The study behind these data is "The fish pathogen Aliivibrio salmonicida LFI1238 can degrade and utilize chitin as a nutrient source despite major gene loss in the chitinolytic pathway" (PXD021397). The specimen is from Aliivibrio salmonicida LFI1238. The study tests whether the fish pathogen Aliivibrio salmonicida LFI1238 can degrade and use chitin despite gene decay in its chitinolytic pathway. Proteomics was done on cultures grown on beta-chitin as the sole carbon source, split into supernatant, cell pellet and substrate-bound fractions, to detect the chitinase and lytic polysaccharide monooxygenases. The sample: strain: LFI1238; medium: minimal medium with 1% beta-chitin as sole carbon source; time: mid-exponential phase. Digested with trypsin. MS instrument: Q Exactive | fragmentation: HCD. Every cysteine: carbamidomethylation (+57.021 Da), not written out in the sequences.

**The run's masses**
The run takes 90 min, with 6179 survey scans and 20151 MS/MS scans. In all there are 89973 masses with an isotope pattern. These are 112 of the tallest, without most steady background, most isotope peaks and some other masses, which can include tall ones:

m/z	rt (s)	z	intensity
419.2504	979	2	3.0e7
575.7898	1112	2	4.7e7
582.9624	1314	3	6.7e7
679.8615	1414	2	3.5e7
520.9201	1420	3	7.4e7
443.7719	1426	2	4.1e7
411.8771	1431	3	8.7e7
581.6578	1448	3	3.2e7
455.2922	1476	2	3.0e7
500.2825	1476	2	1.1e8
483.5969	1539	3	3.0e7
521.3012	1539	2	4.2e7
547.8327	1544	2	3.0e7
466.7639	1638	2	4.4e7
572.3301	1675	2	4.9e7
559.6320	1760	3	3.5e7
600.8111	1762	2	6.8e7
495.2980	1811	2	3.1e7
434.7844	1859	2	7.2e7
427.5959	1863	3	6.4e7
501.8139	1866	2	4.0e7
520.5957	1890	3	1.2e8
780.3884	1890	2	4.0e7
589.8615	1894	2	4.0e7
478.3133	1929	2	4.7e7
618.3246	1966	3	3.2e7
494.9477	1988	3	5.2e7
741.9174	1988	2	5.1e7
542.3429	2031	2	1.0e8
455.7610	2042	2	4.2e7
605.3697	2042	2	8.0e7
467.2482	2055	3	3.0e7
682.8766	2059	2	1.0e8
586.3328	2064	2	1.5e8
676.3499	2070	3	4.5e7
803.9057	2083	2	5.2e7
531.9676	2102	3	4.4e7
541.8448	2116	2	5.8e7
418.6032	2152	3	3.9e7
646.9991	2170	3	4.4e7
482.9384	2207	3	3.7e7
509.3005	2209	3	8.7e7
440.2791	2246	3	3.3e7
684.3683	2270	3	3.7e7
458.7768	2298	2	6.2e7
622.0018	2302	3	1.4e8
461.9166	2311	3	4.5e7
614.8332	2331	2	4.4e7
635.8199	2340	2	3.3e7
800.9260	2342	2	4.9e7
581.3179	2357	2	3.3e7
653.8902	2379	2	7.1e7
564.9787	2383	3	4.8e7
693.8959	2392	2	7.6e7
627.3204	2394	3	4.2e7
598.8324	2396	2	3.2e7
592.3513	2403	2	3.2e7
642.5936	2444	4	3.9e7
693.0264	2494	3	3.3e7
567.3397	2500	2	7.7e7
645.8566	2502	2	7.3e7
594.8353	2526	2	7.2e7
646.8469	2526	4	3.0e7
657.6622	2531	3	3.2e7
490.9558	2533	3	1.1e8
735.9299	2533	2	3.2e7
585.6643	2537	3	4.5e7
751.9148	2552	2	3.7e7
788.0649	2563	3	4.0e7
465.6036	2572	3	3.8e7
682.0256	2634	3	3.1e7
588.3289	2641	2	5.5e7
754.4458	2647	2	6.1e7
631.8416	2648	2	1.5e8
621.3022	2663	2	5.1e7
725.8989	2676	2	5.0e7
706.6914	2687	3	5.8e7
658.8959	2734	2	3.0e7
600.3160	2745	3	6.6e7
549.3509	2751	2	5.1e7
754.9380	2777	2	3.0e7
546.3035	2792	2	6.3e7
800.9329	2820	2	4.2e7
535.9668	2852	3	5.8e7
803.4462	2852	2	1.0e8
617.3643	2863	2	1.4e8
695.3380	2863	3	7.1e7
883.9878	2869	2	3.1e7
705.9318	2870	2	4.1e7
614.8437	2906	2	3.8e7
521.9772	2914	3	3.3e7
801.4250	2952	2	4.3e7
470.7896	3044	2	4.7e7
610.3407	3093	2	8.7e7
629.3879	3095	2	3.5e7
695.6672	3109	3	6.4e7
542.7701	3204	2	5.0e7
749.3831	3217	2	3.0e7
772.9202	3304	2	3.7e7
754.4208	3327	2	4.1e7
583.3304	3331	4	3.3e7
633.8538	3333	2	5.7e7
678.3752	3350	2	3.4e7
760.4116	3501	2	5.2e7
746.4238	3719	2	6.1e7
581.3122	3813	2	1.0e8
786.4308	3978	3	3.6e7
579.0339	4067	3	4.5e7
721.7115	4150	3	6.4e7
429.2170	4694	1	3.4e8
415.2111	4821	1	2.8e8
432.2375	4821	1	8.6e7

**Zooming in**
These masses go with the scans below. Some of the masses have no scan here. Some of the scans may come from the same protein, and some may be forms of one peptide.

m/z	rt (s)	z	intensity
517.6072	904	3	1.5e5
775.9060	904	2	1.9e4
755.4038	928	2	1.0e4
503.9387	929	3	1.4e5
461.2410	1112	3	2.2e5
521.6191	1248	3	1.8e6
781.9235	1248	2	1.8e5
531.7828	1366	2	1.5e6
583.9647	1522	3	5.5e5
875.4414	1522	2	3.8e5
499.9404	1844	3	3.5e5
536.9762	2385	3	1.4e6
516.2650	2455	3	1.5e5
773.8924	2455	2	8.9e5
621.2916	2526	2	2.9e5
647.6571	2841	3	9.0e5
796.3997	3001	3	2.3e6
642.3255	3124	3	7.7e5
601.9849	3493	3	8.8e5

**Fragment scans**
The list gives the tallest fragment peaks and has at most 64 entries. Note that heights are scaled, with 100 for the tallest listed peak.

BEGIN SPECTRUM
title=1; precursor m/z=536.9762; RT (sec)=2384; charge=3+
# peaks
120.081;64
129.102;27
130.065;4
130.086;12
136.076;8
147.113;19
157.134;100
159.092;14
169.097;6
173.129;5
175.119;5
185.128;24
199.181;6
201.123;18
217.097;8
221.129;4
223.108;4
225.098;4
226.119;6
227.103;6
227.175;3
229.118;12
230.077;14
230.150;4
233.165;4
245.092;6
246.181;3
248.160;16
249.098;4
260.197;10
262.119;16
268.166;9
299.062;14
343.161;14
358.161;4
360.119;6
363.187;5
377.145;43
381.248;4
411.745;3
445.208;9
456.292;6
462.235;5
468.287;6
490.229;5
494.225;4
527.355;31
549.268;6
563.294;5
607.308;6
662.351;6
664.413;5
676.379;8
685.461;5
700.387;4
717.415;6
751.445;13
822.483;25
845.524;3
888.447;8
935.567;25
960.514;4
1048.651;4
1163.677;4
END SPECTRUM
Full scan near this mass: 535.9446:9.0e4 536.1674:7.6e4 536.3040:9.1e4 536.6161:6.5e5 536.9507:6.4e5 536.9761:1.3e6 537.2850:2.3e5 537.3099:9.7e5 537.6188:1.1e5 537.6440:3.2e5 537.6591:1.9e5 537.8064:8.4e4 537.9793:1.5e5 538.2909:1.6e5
Suggested sequence: AIFNDILASHPAVLK
Conf.: 99%
From: Small-conductance mechanosensitive channel (VSAL_II1036, B6ESU2)
Annotated peaks:
mz,ion
120.081,Imm-F
129.102,y(1)-H2O
130.086,y(1)-NH3
147.113,y(1)
157.134,a(2)
169.097,int PA
185.128,b(2)
199.181,int IL-CO
225.098,int SH
227.175,int IL
229.118,int DI
230.077,int ND
260.197,y(2)
262.119,int FN
268.166,int PAV
343.161,int NDI
377.145,int FND
381.248,int PAVL
411.745,y(8)^2
468.287,y(9)^2
490.229,int IFND
527.355,y(5)
664.413,y(6)
751.445,y(7)
822.483,y(8)
935.567,y(9)
1048.651,y(10)
1163.677,y(11)
Another precursor seems to contribute: ISYKDIPELWDTK, 3+, precursor 536.62. Ions: b(2) 201.123, y(2) 248.160, y(3) 363.187, y(4) 549.268, b(5) 607.308, y(5) 662.351, y(7) 888.447

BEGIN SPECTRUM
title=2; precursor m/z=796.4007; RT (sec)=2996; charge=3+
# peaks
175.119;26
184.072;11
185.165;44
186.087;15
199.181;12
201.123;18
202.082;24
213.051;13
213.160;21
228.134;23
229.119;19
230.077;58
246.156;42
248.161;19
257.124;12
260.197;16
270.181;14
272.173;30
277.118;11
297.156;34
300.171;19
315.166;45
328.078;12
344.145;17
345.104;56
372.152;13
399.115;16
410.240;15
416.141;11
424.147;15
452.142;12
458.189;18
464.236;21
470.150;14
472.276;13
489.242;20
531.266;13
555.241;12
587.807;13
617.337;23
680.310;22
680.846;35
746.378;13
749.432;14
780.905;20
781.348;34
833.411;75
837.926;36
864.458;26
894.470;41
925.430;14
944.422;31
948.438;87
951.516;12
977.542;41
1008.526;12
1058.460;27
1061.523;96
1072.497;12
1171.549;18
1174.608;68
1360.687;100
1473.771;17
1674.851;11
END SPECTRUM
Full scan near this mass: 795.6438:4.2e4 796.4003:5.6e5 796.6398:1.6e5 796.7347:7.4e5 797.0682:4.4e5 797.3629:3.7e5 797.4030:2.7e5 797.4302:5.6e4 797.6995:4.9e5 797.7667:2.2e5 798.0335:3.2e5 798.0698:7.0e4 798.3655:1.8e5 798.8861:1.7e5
Suggested sequence: AANDDLLNSIWLLDSEKNEAR
Conf.: 99%
From: Autonomous glycyl radical cofactor (grcA, B6EKY5)
Annotated peaks:
mz,ion
175.119,y(1)
184.072,int NS-H2O
186.087,int AN
201.123,int SI
202.082,int NS
228.134,int LN
229.119,int DL
230.077,int ND
246.156,y(2)
257.124,b(3)
297.156,int LNS-H2O
300.171,int IW
315.166,int LNS
344.145,int DDL
345.104,int NDD
372.152,b(4)
416.141,int ANDD
458.189,int NDDL
470.150,b(5)-NH3
489.242,y(4)
531.266,y(9)^2
587.807,y(10)^2
617.337,y(5)
680.846,y(11)^2
746.378,y(6)
780.905,y(13)^2
833.411,y(7)
837.926,y(14)^2
894.470,y(15)^2
948.438,y(8)
1008.526,y(17)^2
1061.523,y(9)
1174.608,y(10)
1360.687,y(11)
1473.771,y(12)
1674.851,y(14)
Another precursor seems to contribute: IVGYFETDFM[+15.9949]LNYTTDSETK, 3+, precursor 797.36. Ions: b(2) 213.160, y(2) 248.161, b(3) 270.181, y(4) 464.236, y(6) 680.310, b(8) 925.430, y(8) 944.422, y(9) 1058.460, b(9) 1072.497, y(10) 1171.549

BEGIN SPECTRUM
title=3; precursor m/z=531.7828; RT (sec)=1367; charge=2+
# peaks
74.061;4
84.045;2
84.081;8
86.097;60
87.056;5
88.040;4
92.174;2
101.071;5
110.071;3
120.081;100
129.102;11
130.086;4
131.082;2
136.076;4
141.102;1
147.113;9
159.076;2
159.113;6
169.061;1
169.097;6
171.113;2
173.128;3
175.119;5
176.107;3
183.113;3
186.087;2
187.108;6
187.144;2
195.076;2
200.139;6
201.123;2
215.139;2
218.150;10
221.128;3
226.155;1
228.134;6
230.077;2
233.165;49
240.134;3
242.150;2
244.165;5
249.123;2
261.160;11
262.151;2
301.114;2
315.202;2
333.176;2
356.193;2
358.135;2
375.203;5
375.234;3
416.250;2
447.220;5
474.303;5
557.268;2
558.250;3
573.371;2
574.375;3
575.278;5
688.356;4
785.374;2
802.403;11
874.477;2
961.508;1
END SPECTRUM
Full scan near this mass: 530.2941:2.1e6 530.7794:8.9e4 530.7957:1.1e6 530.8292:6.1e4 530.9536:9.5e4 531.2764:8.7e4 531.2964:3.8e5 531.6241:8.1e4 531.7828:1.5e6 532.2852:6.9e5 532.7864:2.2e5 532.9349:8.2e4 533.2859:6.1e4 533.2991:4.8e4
Suggested sequence: FLNLQNDAK
Conf.: 99%
From: V10 pilin (VSAL_I1141, B6EJ95)
Annotated peaks:
mz,ion
84.045,Imm-Q-NH3
84.081,Imm-K-NH3
86.097,Imm-L/I
87.056,Imm-N
88.040,Imm-D
101.071,Imm-Q
120.081,Imm-F
129.102,y(1)-H2O
130.086,y(1)-NH3
147.113,y(1)
200.139,y(2)-H2O
201.123,y(2)-NH3
218.150,y(2)
228.134,int LN
230.077,int ND
233.165,a(2)
242.150,int LQ
261.160,b(2)
301.114,int NDA
333.176,y(3)
356.193,int NLQ
358.135,int QND
375.203,b(3)
447.220,y(4)
557.268,y(5)-H2O
558.250,y(5)-NH3
575.278,y(5)
688.356,y(6)
785.374,y(7)-NH3
802.403,y(7)

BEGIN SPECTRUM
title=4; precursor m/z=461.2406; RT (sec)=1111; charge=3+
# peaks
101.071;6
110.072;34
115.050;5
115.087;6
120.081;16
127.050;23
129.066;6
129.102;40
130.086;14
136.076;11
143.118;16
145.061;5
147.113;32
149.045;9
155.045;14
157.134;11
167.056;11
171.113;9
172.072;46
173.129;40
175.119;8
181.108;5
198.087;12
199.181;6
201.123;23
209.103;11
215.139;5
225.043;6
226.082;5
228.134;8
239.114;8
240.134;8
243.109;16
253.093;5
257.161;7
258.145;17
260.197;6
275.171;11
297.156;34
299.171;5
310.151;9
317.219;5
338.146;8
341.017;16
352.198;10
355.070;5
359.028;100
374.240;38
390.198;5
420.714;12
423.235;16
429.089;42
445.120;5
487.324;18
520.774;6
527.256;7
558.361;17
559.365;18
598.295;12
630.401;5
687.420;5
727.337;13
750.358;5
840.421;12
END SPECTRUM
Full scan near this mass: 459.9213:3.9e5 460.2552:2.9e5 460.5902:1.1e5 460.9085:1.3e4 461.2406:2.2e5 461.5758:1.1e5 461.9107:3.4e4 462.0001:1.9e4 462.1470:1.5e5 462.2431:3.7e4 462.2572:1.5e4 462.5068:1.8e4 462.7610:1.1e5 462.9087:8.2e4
Suggested sequence: GNAVSLIEAHDQK
Conf.: 99%
From: ATP-dependent RNA helicase SrmB (srmB, B6EMW4)
Annotated peaks:
mz,ion
101.071,Imm-Q
110.072,Imm-H
129.102,y(1)-H2O
130.086,y(1)-NH3
147.113,y(1)
155.045,b(2)-NH3
172.072,b(2)
226.082,b(3)-NH3
243.109,b(3)
257.161,y(2)-H2O
258.145,y(2)-NH3
275.171,y(2)
338.146,int EAH
390.198,y(3)
420.714,y(7)^2
520.774,y(9)^2
527.256,y(4)
598.295,y(5)
727.337,y(6)
840.421,y(7)

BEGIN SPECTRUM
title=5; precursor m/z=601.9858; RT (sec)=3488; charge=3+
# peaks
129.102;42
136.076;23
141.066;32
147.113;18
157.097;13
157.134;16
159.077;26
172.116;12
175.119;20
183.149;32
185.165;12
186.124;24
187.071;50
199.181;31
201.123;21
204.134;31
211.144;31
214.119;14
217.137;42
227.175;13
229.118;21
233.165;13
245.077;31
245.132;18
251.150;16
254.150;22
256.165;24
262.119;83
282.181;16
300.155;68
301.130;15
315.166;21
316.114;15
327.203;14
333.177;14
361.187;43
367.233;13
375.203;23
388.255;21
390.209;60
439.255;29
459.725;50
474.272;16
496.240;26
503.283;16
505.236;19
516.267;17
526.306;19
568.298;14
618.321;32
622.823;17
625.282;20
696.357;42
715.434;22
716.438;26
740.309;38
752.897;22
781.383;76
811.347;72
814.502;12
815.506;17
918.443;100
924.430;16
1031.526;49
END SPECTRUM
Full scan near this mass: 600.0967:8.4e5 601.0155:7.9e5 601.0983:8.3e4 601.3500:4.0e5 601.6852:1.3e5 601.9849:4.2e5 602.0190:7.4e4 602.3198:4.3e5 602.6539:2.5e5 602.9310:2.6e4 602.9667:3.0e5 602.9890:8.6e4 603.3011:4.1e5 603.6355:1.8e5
Suggested sequence: ADLLFNVIHYLDSQR
Conf.: 99%
From: Small-conductance mechanosensitive channel (VSAL_II1036, B6ESU2)
Annotated peaks:
mz,ion
136.076,Imm-Y
159.077,a(2)
175.119,y(1)
187.071,b(2)
300.155,b(3)
327.203,int NVI
361.187,int FNV
375.203,int LFN
390.209,y(3)
459.725,y(7)^2
474.272,int LFNV
503.283,b(9)-H2O^2
505.236,y(4)
516.267,y(8)^2
618.321,y(5)
622.823,y(10)^2
696.357,y(11)^2
752.897,y(12)^2
781.383,y(6)
918.443,y(7)
1031.526,y(8)
Another precursor seems to contribute: MIAPILDEIADEYEGK, 3+, precursor 602.97. Ions: y(1) 147.113, y(2) 204.134, b(2) 245.132, y(3) 333.177, y(4) 496.240, b(5) 526.306, y(5) 625.282, y(6) 740.309, y(7) 811.347, y(8) 924.430

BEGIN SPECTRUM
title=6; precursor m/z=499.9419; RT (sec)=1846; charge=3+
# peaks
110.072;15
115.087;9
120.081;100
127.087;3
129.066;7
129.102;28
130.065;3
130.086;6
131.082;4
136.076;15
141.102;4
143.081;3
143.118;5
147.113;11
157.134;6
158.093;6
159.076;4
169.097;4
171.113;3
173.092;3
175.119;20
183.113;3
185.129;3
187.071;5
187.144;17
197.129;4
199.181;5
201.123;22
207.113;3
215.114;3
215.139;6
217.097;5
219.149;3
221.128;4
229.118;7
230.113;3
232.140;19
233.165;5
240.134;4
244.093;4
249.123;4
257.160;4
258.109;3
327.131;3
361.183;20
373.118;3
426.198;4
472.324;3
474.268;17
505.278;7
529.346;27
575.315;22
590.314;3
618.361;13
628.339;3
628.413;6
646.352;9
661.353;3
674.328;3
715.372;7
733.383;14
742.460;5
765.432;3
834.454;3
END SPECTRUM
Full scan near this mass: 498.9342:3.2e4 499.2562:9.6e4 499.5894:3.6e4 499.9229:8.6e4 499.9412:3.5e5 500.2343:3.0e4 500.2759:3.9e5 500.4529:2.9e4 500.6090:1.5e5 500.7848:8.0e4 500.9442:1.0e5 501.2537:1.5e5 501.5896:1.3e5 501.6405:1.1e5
Suggested sequence: KQTFLFSATLEGR
Conf.: 99%
From: ATP-dependent RNA helicase SrmB (srmB, B6EMW4)
Annotated peaks:
mz,ion
120.081,b(2)-H2O^2
131.082,int SA-CO
158.093,y(1)-NH3
159.076,int SA
173.092,int AT
175.119,y(1)
187.071,int EG
187.144,int TL-CO
197.129,int TL-H2O
215.114,y(2)-NH3
215.139,int TL
221.128,int TF-CO
230.113,int QT
232.140,y(2)
240.134,b(2)-NH3
249.123,int TF
257.160,b(2)
361.183,y(3)
474.268,y(4)
505.278,b(4)
575.315,y(5)
618.361,b(5)
628.339,y(6)-H2O
646.352,y(6)
715.372,y(7)-H2O
733.383,y(7)
765.432,b(6)
834.454,b(7)-H2O

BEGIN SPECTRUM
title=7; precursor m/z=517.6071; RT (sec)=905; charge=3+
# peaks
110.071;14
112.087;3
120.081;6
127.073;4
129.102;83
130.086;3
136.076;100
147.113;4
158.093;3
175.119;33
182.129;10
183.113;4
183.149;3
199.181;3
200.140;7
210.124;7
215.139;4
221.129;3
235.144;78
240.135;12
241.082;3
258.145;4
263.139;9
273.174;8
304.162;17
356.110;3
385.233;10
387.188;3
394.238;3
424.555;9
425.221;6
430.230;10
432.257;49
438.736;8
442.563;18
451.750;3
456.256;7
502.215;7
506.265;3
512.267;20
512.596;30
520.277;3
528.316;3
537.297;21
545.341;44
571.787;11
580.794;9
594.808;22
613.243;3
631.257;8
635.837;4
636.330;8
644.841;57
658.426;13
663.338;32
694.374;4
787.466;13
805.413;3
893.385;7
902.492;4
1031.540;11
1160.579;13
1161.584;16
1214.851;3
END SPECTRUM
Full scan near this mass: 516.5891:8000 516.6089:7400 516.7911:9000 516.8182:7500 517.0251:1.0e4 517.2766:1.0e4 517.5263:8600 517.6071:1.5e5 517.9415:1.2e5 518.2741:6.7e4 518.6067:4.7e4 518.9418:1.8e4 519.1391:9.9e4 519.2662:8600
Suggested sequence: YVKEEDEIIKER
Conf.: 99%
From: ATP-dependent RNA helicase SrmB (srmB, B6EMW4)
Annotated peaks:
mz,ion
112.087,Imm-R-NH3
136.076,Imm-Y
158.093,y(1)-NH3
175.119,y(1)
235.144,a(2)
240.135,int KE-H2O
258.145,int KE
263.139,b(2)
273.174,y(4)^2
304.162,y(2)
385.233,y(6)-H2O^2
387.188,int KEE
394.238,y(6)^2
430.230,y(10)^3
432.257,y(3)
451.750,y(7)^2
502.215,int KEED
520.277,b(4)
528.316,y(4)-NH3
545.341,y(4)
571.787,y(9)-H2O^2
580.794,y(9)^2
635.837,y(10)-H2O^2
636.330,y(10)-NH3^2
644.841,y(10)^2
658.426,y(5)
694.374,y(11)^2
787.466,y(6)
893.385,b(7)
902.492,y(7)
1031.540,y(8)
1160.579,y(9)
1161.584,y(9)+i

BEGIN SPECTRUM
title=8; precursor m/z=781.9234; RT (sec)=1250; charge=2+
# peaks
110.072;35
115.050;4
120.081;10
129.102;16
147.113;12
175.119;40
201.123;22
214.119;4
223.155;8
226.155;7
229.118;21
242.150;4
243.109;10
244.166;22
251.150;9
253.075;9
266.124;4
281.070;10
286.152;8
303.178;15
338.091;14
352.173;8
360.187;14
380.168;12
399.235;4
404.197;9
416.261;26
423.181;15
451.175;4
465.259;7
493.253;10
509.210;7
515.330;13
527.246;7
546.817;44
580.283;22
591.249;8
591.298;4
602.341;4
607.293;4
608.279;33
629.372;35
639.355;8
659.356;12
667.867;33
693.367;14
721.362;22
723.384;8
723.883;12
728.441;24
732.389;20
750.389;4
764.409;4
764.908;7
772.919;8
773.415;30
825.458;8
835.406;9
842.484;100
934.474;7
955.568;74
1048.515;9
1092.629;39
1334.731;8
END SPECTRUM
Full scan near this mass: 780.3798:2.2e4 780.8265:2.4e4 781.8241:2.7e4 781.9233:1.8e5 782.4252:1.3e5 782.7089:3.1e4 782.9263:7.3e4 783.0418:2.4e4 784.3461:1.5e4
Suggested sequence: VEGGQHLNVNVLQR
Conf.: 99%
From: Autonomous glycyl radical cofactor (grcA, B6EKY5)
Annotated peaks:
mz,ion
110.072,Imm-H
115.050,int GG
175.119,y(1)
201.123,a(2)
214.119,int NV
223.155,int HL-CO
229.118,b(2)
242.150,int LQ
243.109,int GGQ
251.150,int HL
266.124,int QH
286.152,y(2)-NH3
303.178,y(2)
380.168,int GGQH
399.235,y(3)-NH3
416.261,y(3)
493.253,int QHLN
515.330,y(4)
546.817,y(9)^2
580.283,a(6)
591.249,b(6)-NH3
608.279,b(6)
629.372,y(5)
639.355,y(11)^2
659.356,y(12)-NH3^2
667.867,y(12)^2
693.367,a(7)
721.362,b(7)
723.384,y(13)-H2O^2
723.883,y(13)-NH3^2
728.441,y(6)
732.389,y(13)^2
772.919,precursor-H2O^2
773.415,precursor-NH3^2
825.458,y(7)-NH3
835.406,b(8)
842.484,y(7)
934.474,b(9)
955.568,y(8)
1048.515,b(10)
1092.629,y(9)
1334.731,y(12)

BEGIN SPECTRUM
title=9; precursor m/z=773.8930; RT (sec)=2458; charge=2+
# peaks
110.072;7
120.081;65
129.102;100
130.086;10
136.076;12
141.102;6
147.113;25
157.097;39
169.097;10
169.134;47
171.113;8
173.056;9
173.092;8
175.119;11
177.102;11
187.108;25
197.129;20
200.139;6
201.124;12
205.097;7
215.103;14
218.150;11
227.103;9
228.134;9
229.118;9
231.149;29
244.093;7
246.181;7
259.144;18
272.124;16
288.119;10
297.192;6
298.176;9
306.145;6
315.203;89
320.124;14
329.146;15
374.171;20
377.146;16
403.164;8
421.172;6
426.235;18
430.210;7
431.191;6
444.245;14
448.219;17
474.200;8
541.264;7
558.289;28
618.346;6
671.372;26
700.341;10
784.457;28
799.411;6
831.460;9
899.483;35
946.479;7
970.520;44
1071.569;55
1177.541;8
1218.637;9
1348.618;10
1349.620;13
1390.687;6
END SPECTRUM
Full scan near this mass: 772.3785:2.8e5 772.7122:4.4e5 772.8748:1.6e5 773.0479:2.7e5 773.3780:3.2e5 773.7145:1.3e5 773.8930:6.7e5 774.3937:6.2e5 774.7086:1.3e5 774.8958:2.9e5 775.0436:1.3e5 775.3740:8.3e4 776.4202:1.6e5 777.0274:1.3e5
Suggested sequence: GVDGFTADLLNEPAK
Conf.: 99%
From: ATP-dependent RNA helicase SrmB (srmB, B6EMW4)
Annotated peaks:
mz,ion
120.081,Imm-F
129.102,a(2)
130.086,y(1)-NH3
141.102,int PA-CO
147.113,y(1)
157.097,b(2)
169.097,int PA
173.056,int DG
173.092,int TA
177.102,int GF-CO
187.108,int VD-CO
200.139,y(2)-H2O
201.124,y(2)-NH3
205.097,int GF
215.103,int VD
218.150,y(2)
227.103,int EP
228.134,int LN
229.118,int DL
244.093,int NE
272.124,b(3)
288.119,int TAD
297.192,y(3)-H2O
298.176,y(3)-NH3
306.145,int GFT
315.203,y(3)
320.124,int DGF
329.146,b(4)
421.172,int DGFT
426.235,y(4)-H2O
444.245,y(4)
541.264,y(5)-NH3
558.289,y(5)
671.372,y(6)
784.457,y(7)
899.483,y(8)
970.520,y(9)
1071.569,y(10)
1218.637,y(11)
1390.687,y(13)

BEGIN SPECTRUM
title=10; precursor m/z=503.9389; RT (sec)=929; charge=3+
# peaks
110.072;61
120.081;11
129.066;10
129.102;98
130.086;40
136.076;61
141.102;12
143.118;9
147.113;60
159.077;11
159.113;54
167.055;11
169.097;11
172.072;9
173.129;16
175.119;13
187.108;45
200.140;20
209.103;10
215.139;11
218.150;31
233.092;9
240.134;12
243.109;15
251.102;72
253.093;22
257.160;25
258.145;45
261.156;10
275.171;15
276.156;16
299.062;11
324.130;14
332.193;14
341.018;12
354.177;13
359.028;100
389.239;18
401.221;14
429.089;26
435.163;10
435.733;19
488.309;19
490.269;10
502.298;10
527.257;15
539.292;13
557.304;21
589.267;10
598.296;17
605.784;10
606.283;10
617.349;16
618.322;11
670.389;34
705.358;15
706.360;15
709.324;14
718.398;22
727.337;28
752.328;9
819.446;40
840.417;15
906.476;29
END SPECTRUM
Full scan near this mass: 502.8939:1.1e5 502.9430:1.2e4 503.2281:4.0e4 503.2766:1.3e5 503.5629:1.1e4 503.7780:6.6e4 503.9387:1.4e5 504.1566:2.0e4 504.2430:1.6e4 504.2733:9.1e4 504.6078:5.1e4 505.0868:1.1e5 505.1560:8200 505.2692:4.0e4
Relative to scan 4, the neutral mass is about 128.09 Da heavier. The peaks in common include that scan's y(1), y(2), y(4), y(5), y(6) and y(7).
Suggested sequence: KGNAVSLIEAHDQK
Conf.: 99%
From: ATP-dependent RNA helicase SrmB (srmB, B6EMW4)
Annotated peaks:
mz,ion
110.072,Imm-H
129.102,y(1)-H2O
130.086,y(1)-NH3
147.113,y(1)
169.097,b(2)-NH3
243.109,int GNA
257.160,y(2)-H2O
258.145,y(2)-NH3
275.171,y(2)
324.130,int AHD
354.177,b(4)-NH3
527.257,y(4)
539.292,b(6)-H2O
557.304,b(6)
598.296,y(5)
618.322,b(12)^2
670.389,b(7)
709.324,y(6)-H2O
727.337,y(6)
840.417,y(7)

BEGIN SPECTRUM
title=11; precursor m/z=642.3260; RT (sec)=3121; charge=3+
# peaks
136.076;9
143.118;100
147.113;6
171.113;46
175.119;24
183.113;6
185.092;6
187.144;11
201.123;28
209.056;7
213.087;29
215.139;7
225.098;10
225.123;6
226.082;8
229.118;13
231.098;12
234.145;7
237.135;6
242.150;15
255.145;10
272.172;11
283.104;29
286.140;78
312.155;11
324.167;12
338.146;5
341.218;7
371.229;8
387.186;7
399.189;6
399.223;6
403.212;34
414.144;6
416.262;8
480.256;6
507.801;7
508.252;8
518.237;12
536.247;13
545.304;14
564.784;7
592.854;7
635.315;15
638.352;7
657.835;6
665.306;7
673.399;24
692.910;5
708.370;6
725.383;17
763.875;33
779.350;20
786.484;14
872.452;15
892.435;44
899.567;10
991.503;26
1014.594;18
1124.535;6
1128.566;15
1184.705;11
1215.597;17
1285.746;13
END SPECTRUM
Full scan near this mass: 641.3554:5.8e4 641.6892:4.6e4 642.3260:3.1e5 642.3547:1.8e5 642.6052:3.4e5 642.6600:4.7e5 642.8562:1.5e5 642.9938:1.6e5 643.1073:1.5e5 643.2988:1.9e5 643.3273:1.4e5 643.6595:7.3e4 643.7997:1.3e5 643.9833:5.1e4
Suggested sequence: GIDLPDVSHVINFDMPR
Conf.: 99%
From: ATP-dependent RNA helicase SrmB (srmB, B6EMW4)
Annotated peaks:
mz,ion
143.118,a(2)
171.113,b(2)
175.119,y(1)
185.092,int PD-CO
201.123,int ID-CO
213.087,int PD
225.098,int SH
229.118,int ID
237.135,int HV
255.145,y(2)-NH3
272.172,y(2)
286.140,b(3)
312.155,int PDV
324.167,int VSH
371.229,a(4)
399.189,int PDVS
399.223,b(4)
403.212,y(3)
518.237,y(4)
536.247,int PDVSH
564.784,y(9)^2
635.315,int PDVSHV
657.835,y(11)^2
665.306,y(5)
763.875,y(13)^2
779.350,y(6)
892.435,y(7)
991.503,y(8)
1128.566,y(9)
1215.597,y(10)

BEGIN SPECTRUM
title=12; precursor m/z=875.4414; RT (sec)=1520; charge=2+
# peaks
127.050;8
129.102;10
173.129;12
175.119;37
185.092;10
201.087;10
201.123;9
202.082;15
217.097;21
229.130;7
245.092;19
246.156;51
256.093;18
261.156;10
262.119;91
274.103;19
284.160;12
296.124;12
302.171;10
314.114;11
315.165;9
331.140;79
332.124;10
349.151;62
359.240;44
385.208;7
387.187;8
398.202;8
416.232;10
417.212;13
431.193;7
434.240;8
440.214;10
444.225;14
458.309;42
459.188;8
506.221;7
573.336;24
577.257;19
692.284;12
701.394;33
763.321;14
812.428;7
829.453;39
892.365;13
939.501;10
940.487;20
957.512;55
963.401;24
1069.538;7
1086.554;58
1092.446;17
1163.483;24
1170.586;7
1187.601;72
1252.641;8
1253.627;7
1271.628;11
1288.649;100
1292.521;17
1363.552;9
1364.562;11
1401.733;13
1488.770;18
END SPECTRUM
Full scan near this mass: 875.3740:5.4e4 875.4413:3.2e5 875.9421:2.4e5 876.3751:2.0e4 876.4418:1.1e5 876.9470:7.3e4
Suggested sequence: FNSLTTEQQQDVIAR
Conf.: 99%
From: Autonomous glycyl radical cofactor (grcA, B6EKY5)
Annotated peaks:
mz,ion
173.129,int SL-CO
175.119,y(1)
201.123,int SL
202.082,int NS
229.130,y(2)-NH3
245.092,b(2)-NH3
246.156,y(2)
262.119,b(2)
284.160,int SLT-H2O
302.171,int SLT
315.165,int NSL
331.140,b(3)-H2O
332.124,b(3)-NH3
349.151,b(3)
359.240,y(3)
444.225,b(4)-H2O
458.309,y(4)
573.336,y(5)
701.394,y(6)
812.428,y(7)-NH3
829.453,y(7)
939.501,y(8)-H2O
940.487,y(8)-NH3
957.512,y(8)
1086.554,y(9)
1187.601,y(10)
1271.628,y(11)-NH3
1288.649,y(11)
1401.733,y(12)
1488.770,y(13)

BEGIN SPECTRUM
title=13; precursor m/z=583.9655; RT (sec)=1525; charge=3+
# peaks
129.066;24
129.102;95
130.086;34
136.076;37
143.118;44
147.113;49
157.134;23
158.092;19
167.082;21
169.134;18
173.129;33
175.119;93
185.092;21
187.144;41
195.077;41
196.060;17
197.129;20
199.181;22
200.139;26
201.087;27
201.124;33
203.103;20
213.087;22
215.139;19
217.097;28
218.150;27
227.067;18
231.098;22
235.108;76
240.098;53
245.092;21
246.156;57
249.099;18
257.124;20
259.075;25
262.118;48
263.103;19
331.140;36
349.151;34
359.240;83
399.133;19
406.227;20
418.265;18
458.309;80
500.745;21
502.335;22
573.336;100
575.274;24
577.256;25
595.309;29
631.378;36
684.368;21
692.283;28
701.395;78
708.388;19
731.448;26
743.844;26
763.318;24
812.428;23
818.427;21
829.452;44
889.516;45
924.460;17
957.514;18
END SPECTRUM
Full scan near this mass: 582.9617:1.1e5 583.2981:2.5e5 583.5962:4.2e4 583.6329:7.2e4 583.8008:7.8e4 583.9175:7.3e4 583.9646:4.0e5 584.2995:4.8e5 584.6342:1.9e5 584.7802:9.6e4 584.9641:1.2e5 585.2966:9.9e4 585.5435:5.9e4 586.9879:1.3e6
Same neutral mass as scan 12, in a different charge state and at about the same time. The peaks in common include that scan's y(1), y(2), y(3), y(4), y(5), y(6), y(7) and y(8).
Suggested sequence: FNSLTTEQQQDVIAR
Conf.: 99%
From: Autonomous glycyl radical cofactor (grcA, B6EKY5)
Annotated peaks:
mz,ion
158.092,y(1)-NH3
175.119,y(1)
245.092,b(2)-NH3
246.156,y(2)
262.118,b(2)
331.140,b(3)-H2O
349.151,b(3)
359.240,y(3)
406.227,y(7)-H2O^2
458.309,y(4)
573.336,y(5)
684.368,y(6)-NH3
701.395,y(6)
812.428,y(7)-NH3
829.452,y(7)
957.514,y(8)

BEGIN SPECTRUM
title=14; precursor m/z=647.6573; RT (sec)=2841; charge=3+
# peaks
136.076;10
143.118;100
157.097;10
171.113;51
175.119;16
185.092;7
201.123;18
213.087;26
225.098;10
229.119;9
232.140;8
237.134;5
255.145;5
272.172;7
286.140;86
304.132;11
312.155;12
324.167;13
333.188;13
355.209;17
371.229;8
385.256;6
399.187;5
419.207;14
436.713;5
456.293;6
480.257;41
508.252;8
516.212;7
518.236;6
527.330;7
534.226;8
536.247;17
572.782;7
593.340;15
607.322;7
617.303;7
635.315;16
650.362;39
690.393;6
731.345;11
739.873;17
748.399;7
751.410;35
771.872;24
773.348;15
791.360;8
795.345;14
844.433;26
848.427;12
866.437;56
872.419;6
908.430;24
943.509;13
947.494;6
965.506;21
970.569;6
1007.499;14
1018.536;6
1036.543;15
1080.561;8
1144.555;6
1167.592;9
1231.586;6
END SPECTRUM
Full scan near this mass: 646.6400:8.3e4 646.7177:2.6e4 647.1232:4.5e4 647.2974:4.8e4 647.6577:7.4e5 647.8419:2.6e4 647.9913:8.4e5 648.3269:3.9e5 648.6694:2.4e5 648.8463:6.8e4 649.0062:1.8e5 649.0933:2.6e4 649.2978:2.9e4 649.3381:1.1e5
Against scan 11, this peptide measures about 15.99 Da heavier. The peaks in common include scan 11's b(2), b(3), y(1) and y(2). Moved by the same mass: scan 11's y(3) to 419.207, y(6) to 795.345, y(7) to 908.430, y(8) to 1007.499, y(9) to 1144.555.
Suggested sequence: GIDLPDVSHVINFDM[+15.9949]PR
Conf.: 99%
From: ATP-dependent RNA helicase SrmB (srmB, B6EMW4)
Annotated peaks:
mz,ion
143.118,a(2)
171.113,b(2)
175.119,y(1)
255.145,y(2)-NH3
272.172,y(2)
286.140,b(3)
312.155,int PDV
324.167,int VSH
355.209,y(3)-CH4SO
399.187,int PDVS
419.207,y(3)
536.247,int PDVSH
572.782,y(9)^2
617.303,y(5)-CH4SO
635.315,int PDVSHV
731.345,y(6)-CH4SO
739.873,y(13)-CH4SO^2
771.872,y(13)^2
795.345,y(6)
844.433,y(7)-CH4SO
908.430,y(7)
1007.499,y(8)
1080.561,y(9)-CH4SO
1144.555,y(9)
1167.592,y(10)-CH4SO
1231.586,y(10)

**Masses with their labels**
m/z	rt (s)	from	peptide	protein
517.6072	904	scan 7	YVKEEDEIIKER	srmB
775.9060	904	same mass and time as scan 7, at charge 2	YVKEEDEIIKER	srmB
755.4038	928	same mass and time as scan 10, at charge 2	KGNAVSLIEAHDQK	srmB
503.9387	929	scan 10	KGNAVSLIEAHDQK	srmB
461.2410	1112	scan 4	GNAVSLIEAHDQK	srmB
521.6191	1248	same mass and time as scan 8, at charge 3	VEGGQHLNVNVLQR	grcA
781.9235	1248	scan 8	VEGGQHLNVNVLQR	grcA
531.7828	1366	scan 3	FLNLQNDAK	V10 pilin (B6EJ95)
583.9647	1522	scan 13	FNSLTTEQQQDVIAR	grcA
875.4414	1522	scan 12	FNSLTTEQQQDVIAR	grcA
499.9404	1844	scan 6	KQTFLFSATLEGR	srmB
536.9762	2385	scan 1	AIFNDILASHPAVLK	Small-conductance mechanosensitive channel (B6ESU2)
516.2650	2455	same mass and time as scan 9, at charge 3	GVDGFTADLLNEPAK	srmB
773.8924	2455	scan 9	GVDGFTADLLNEPAK	srmB
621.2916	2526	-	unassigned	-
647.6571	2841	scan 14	GIDLPDVSHVINFDM[+15.9949]PR	srmB
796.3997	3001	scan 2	AANDDLLNSIWLLDSEKNEAR	grcA
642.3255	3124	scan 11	GIDLPDVSHVINFDMPR	srmB
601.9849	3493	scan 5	ADLLFNVIHYLDSQR	Small-conductance mechanosensitive channel (B6ESU2)

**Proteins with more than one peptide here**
- Scans 1 and 5: 2 peptides of Small-conductance mechanosensitive channel (VSAL_II1036, B6ESU2). These scans cover residues 167-181 and 455-469 of its 534 residues.
- Scans 2, 8, 12 and 13: 3 peptides of Autonomous glycyl radical cofactor (grcA, B6EKY5). These scans cover residues 10-30, 65-78 and 105-119 of its 125 residues.
- Scans 4, 6, 7, 9, 10, 11 and 14: 6 peptides of ATP-dependent RNA helicase SrmB (srmB, B6EMW4). These scans cover residues 181-208, 309-325, 343-356 and 364-375 of its 416 residues.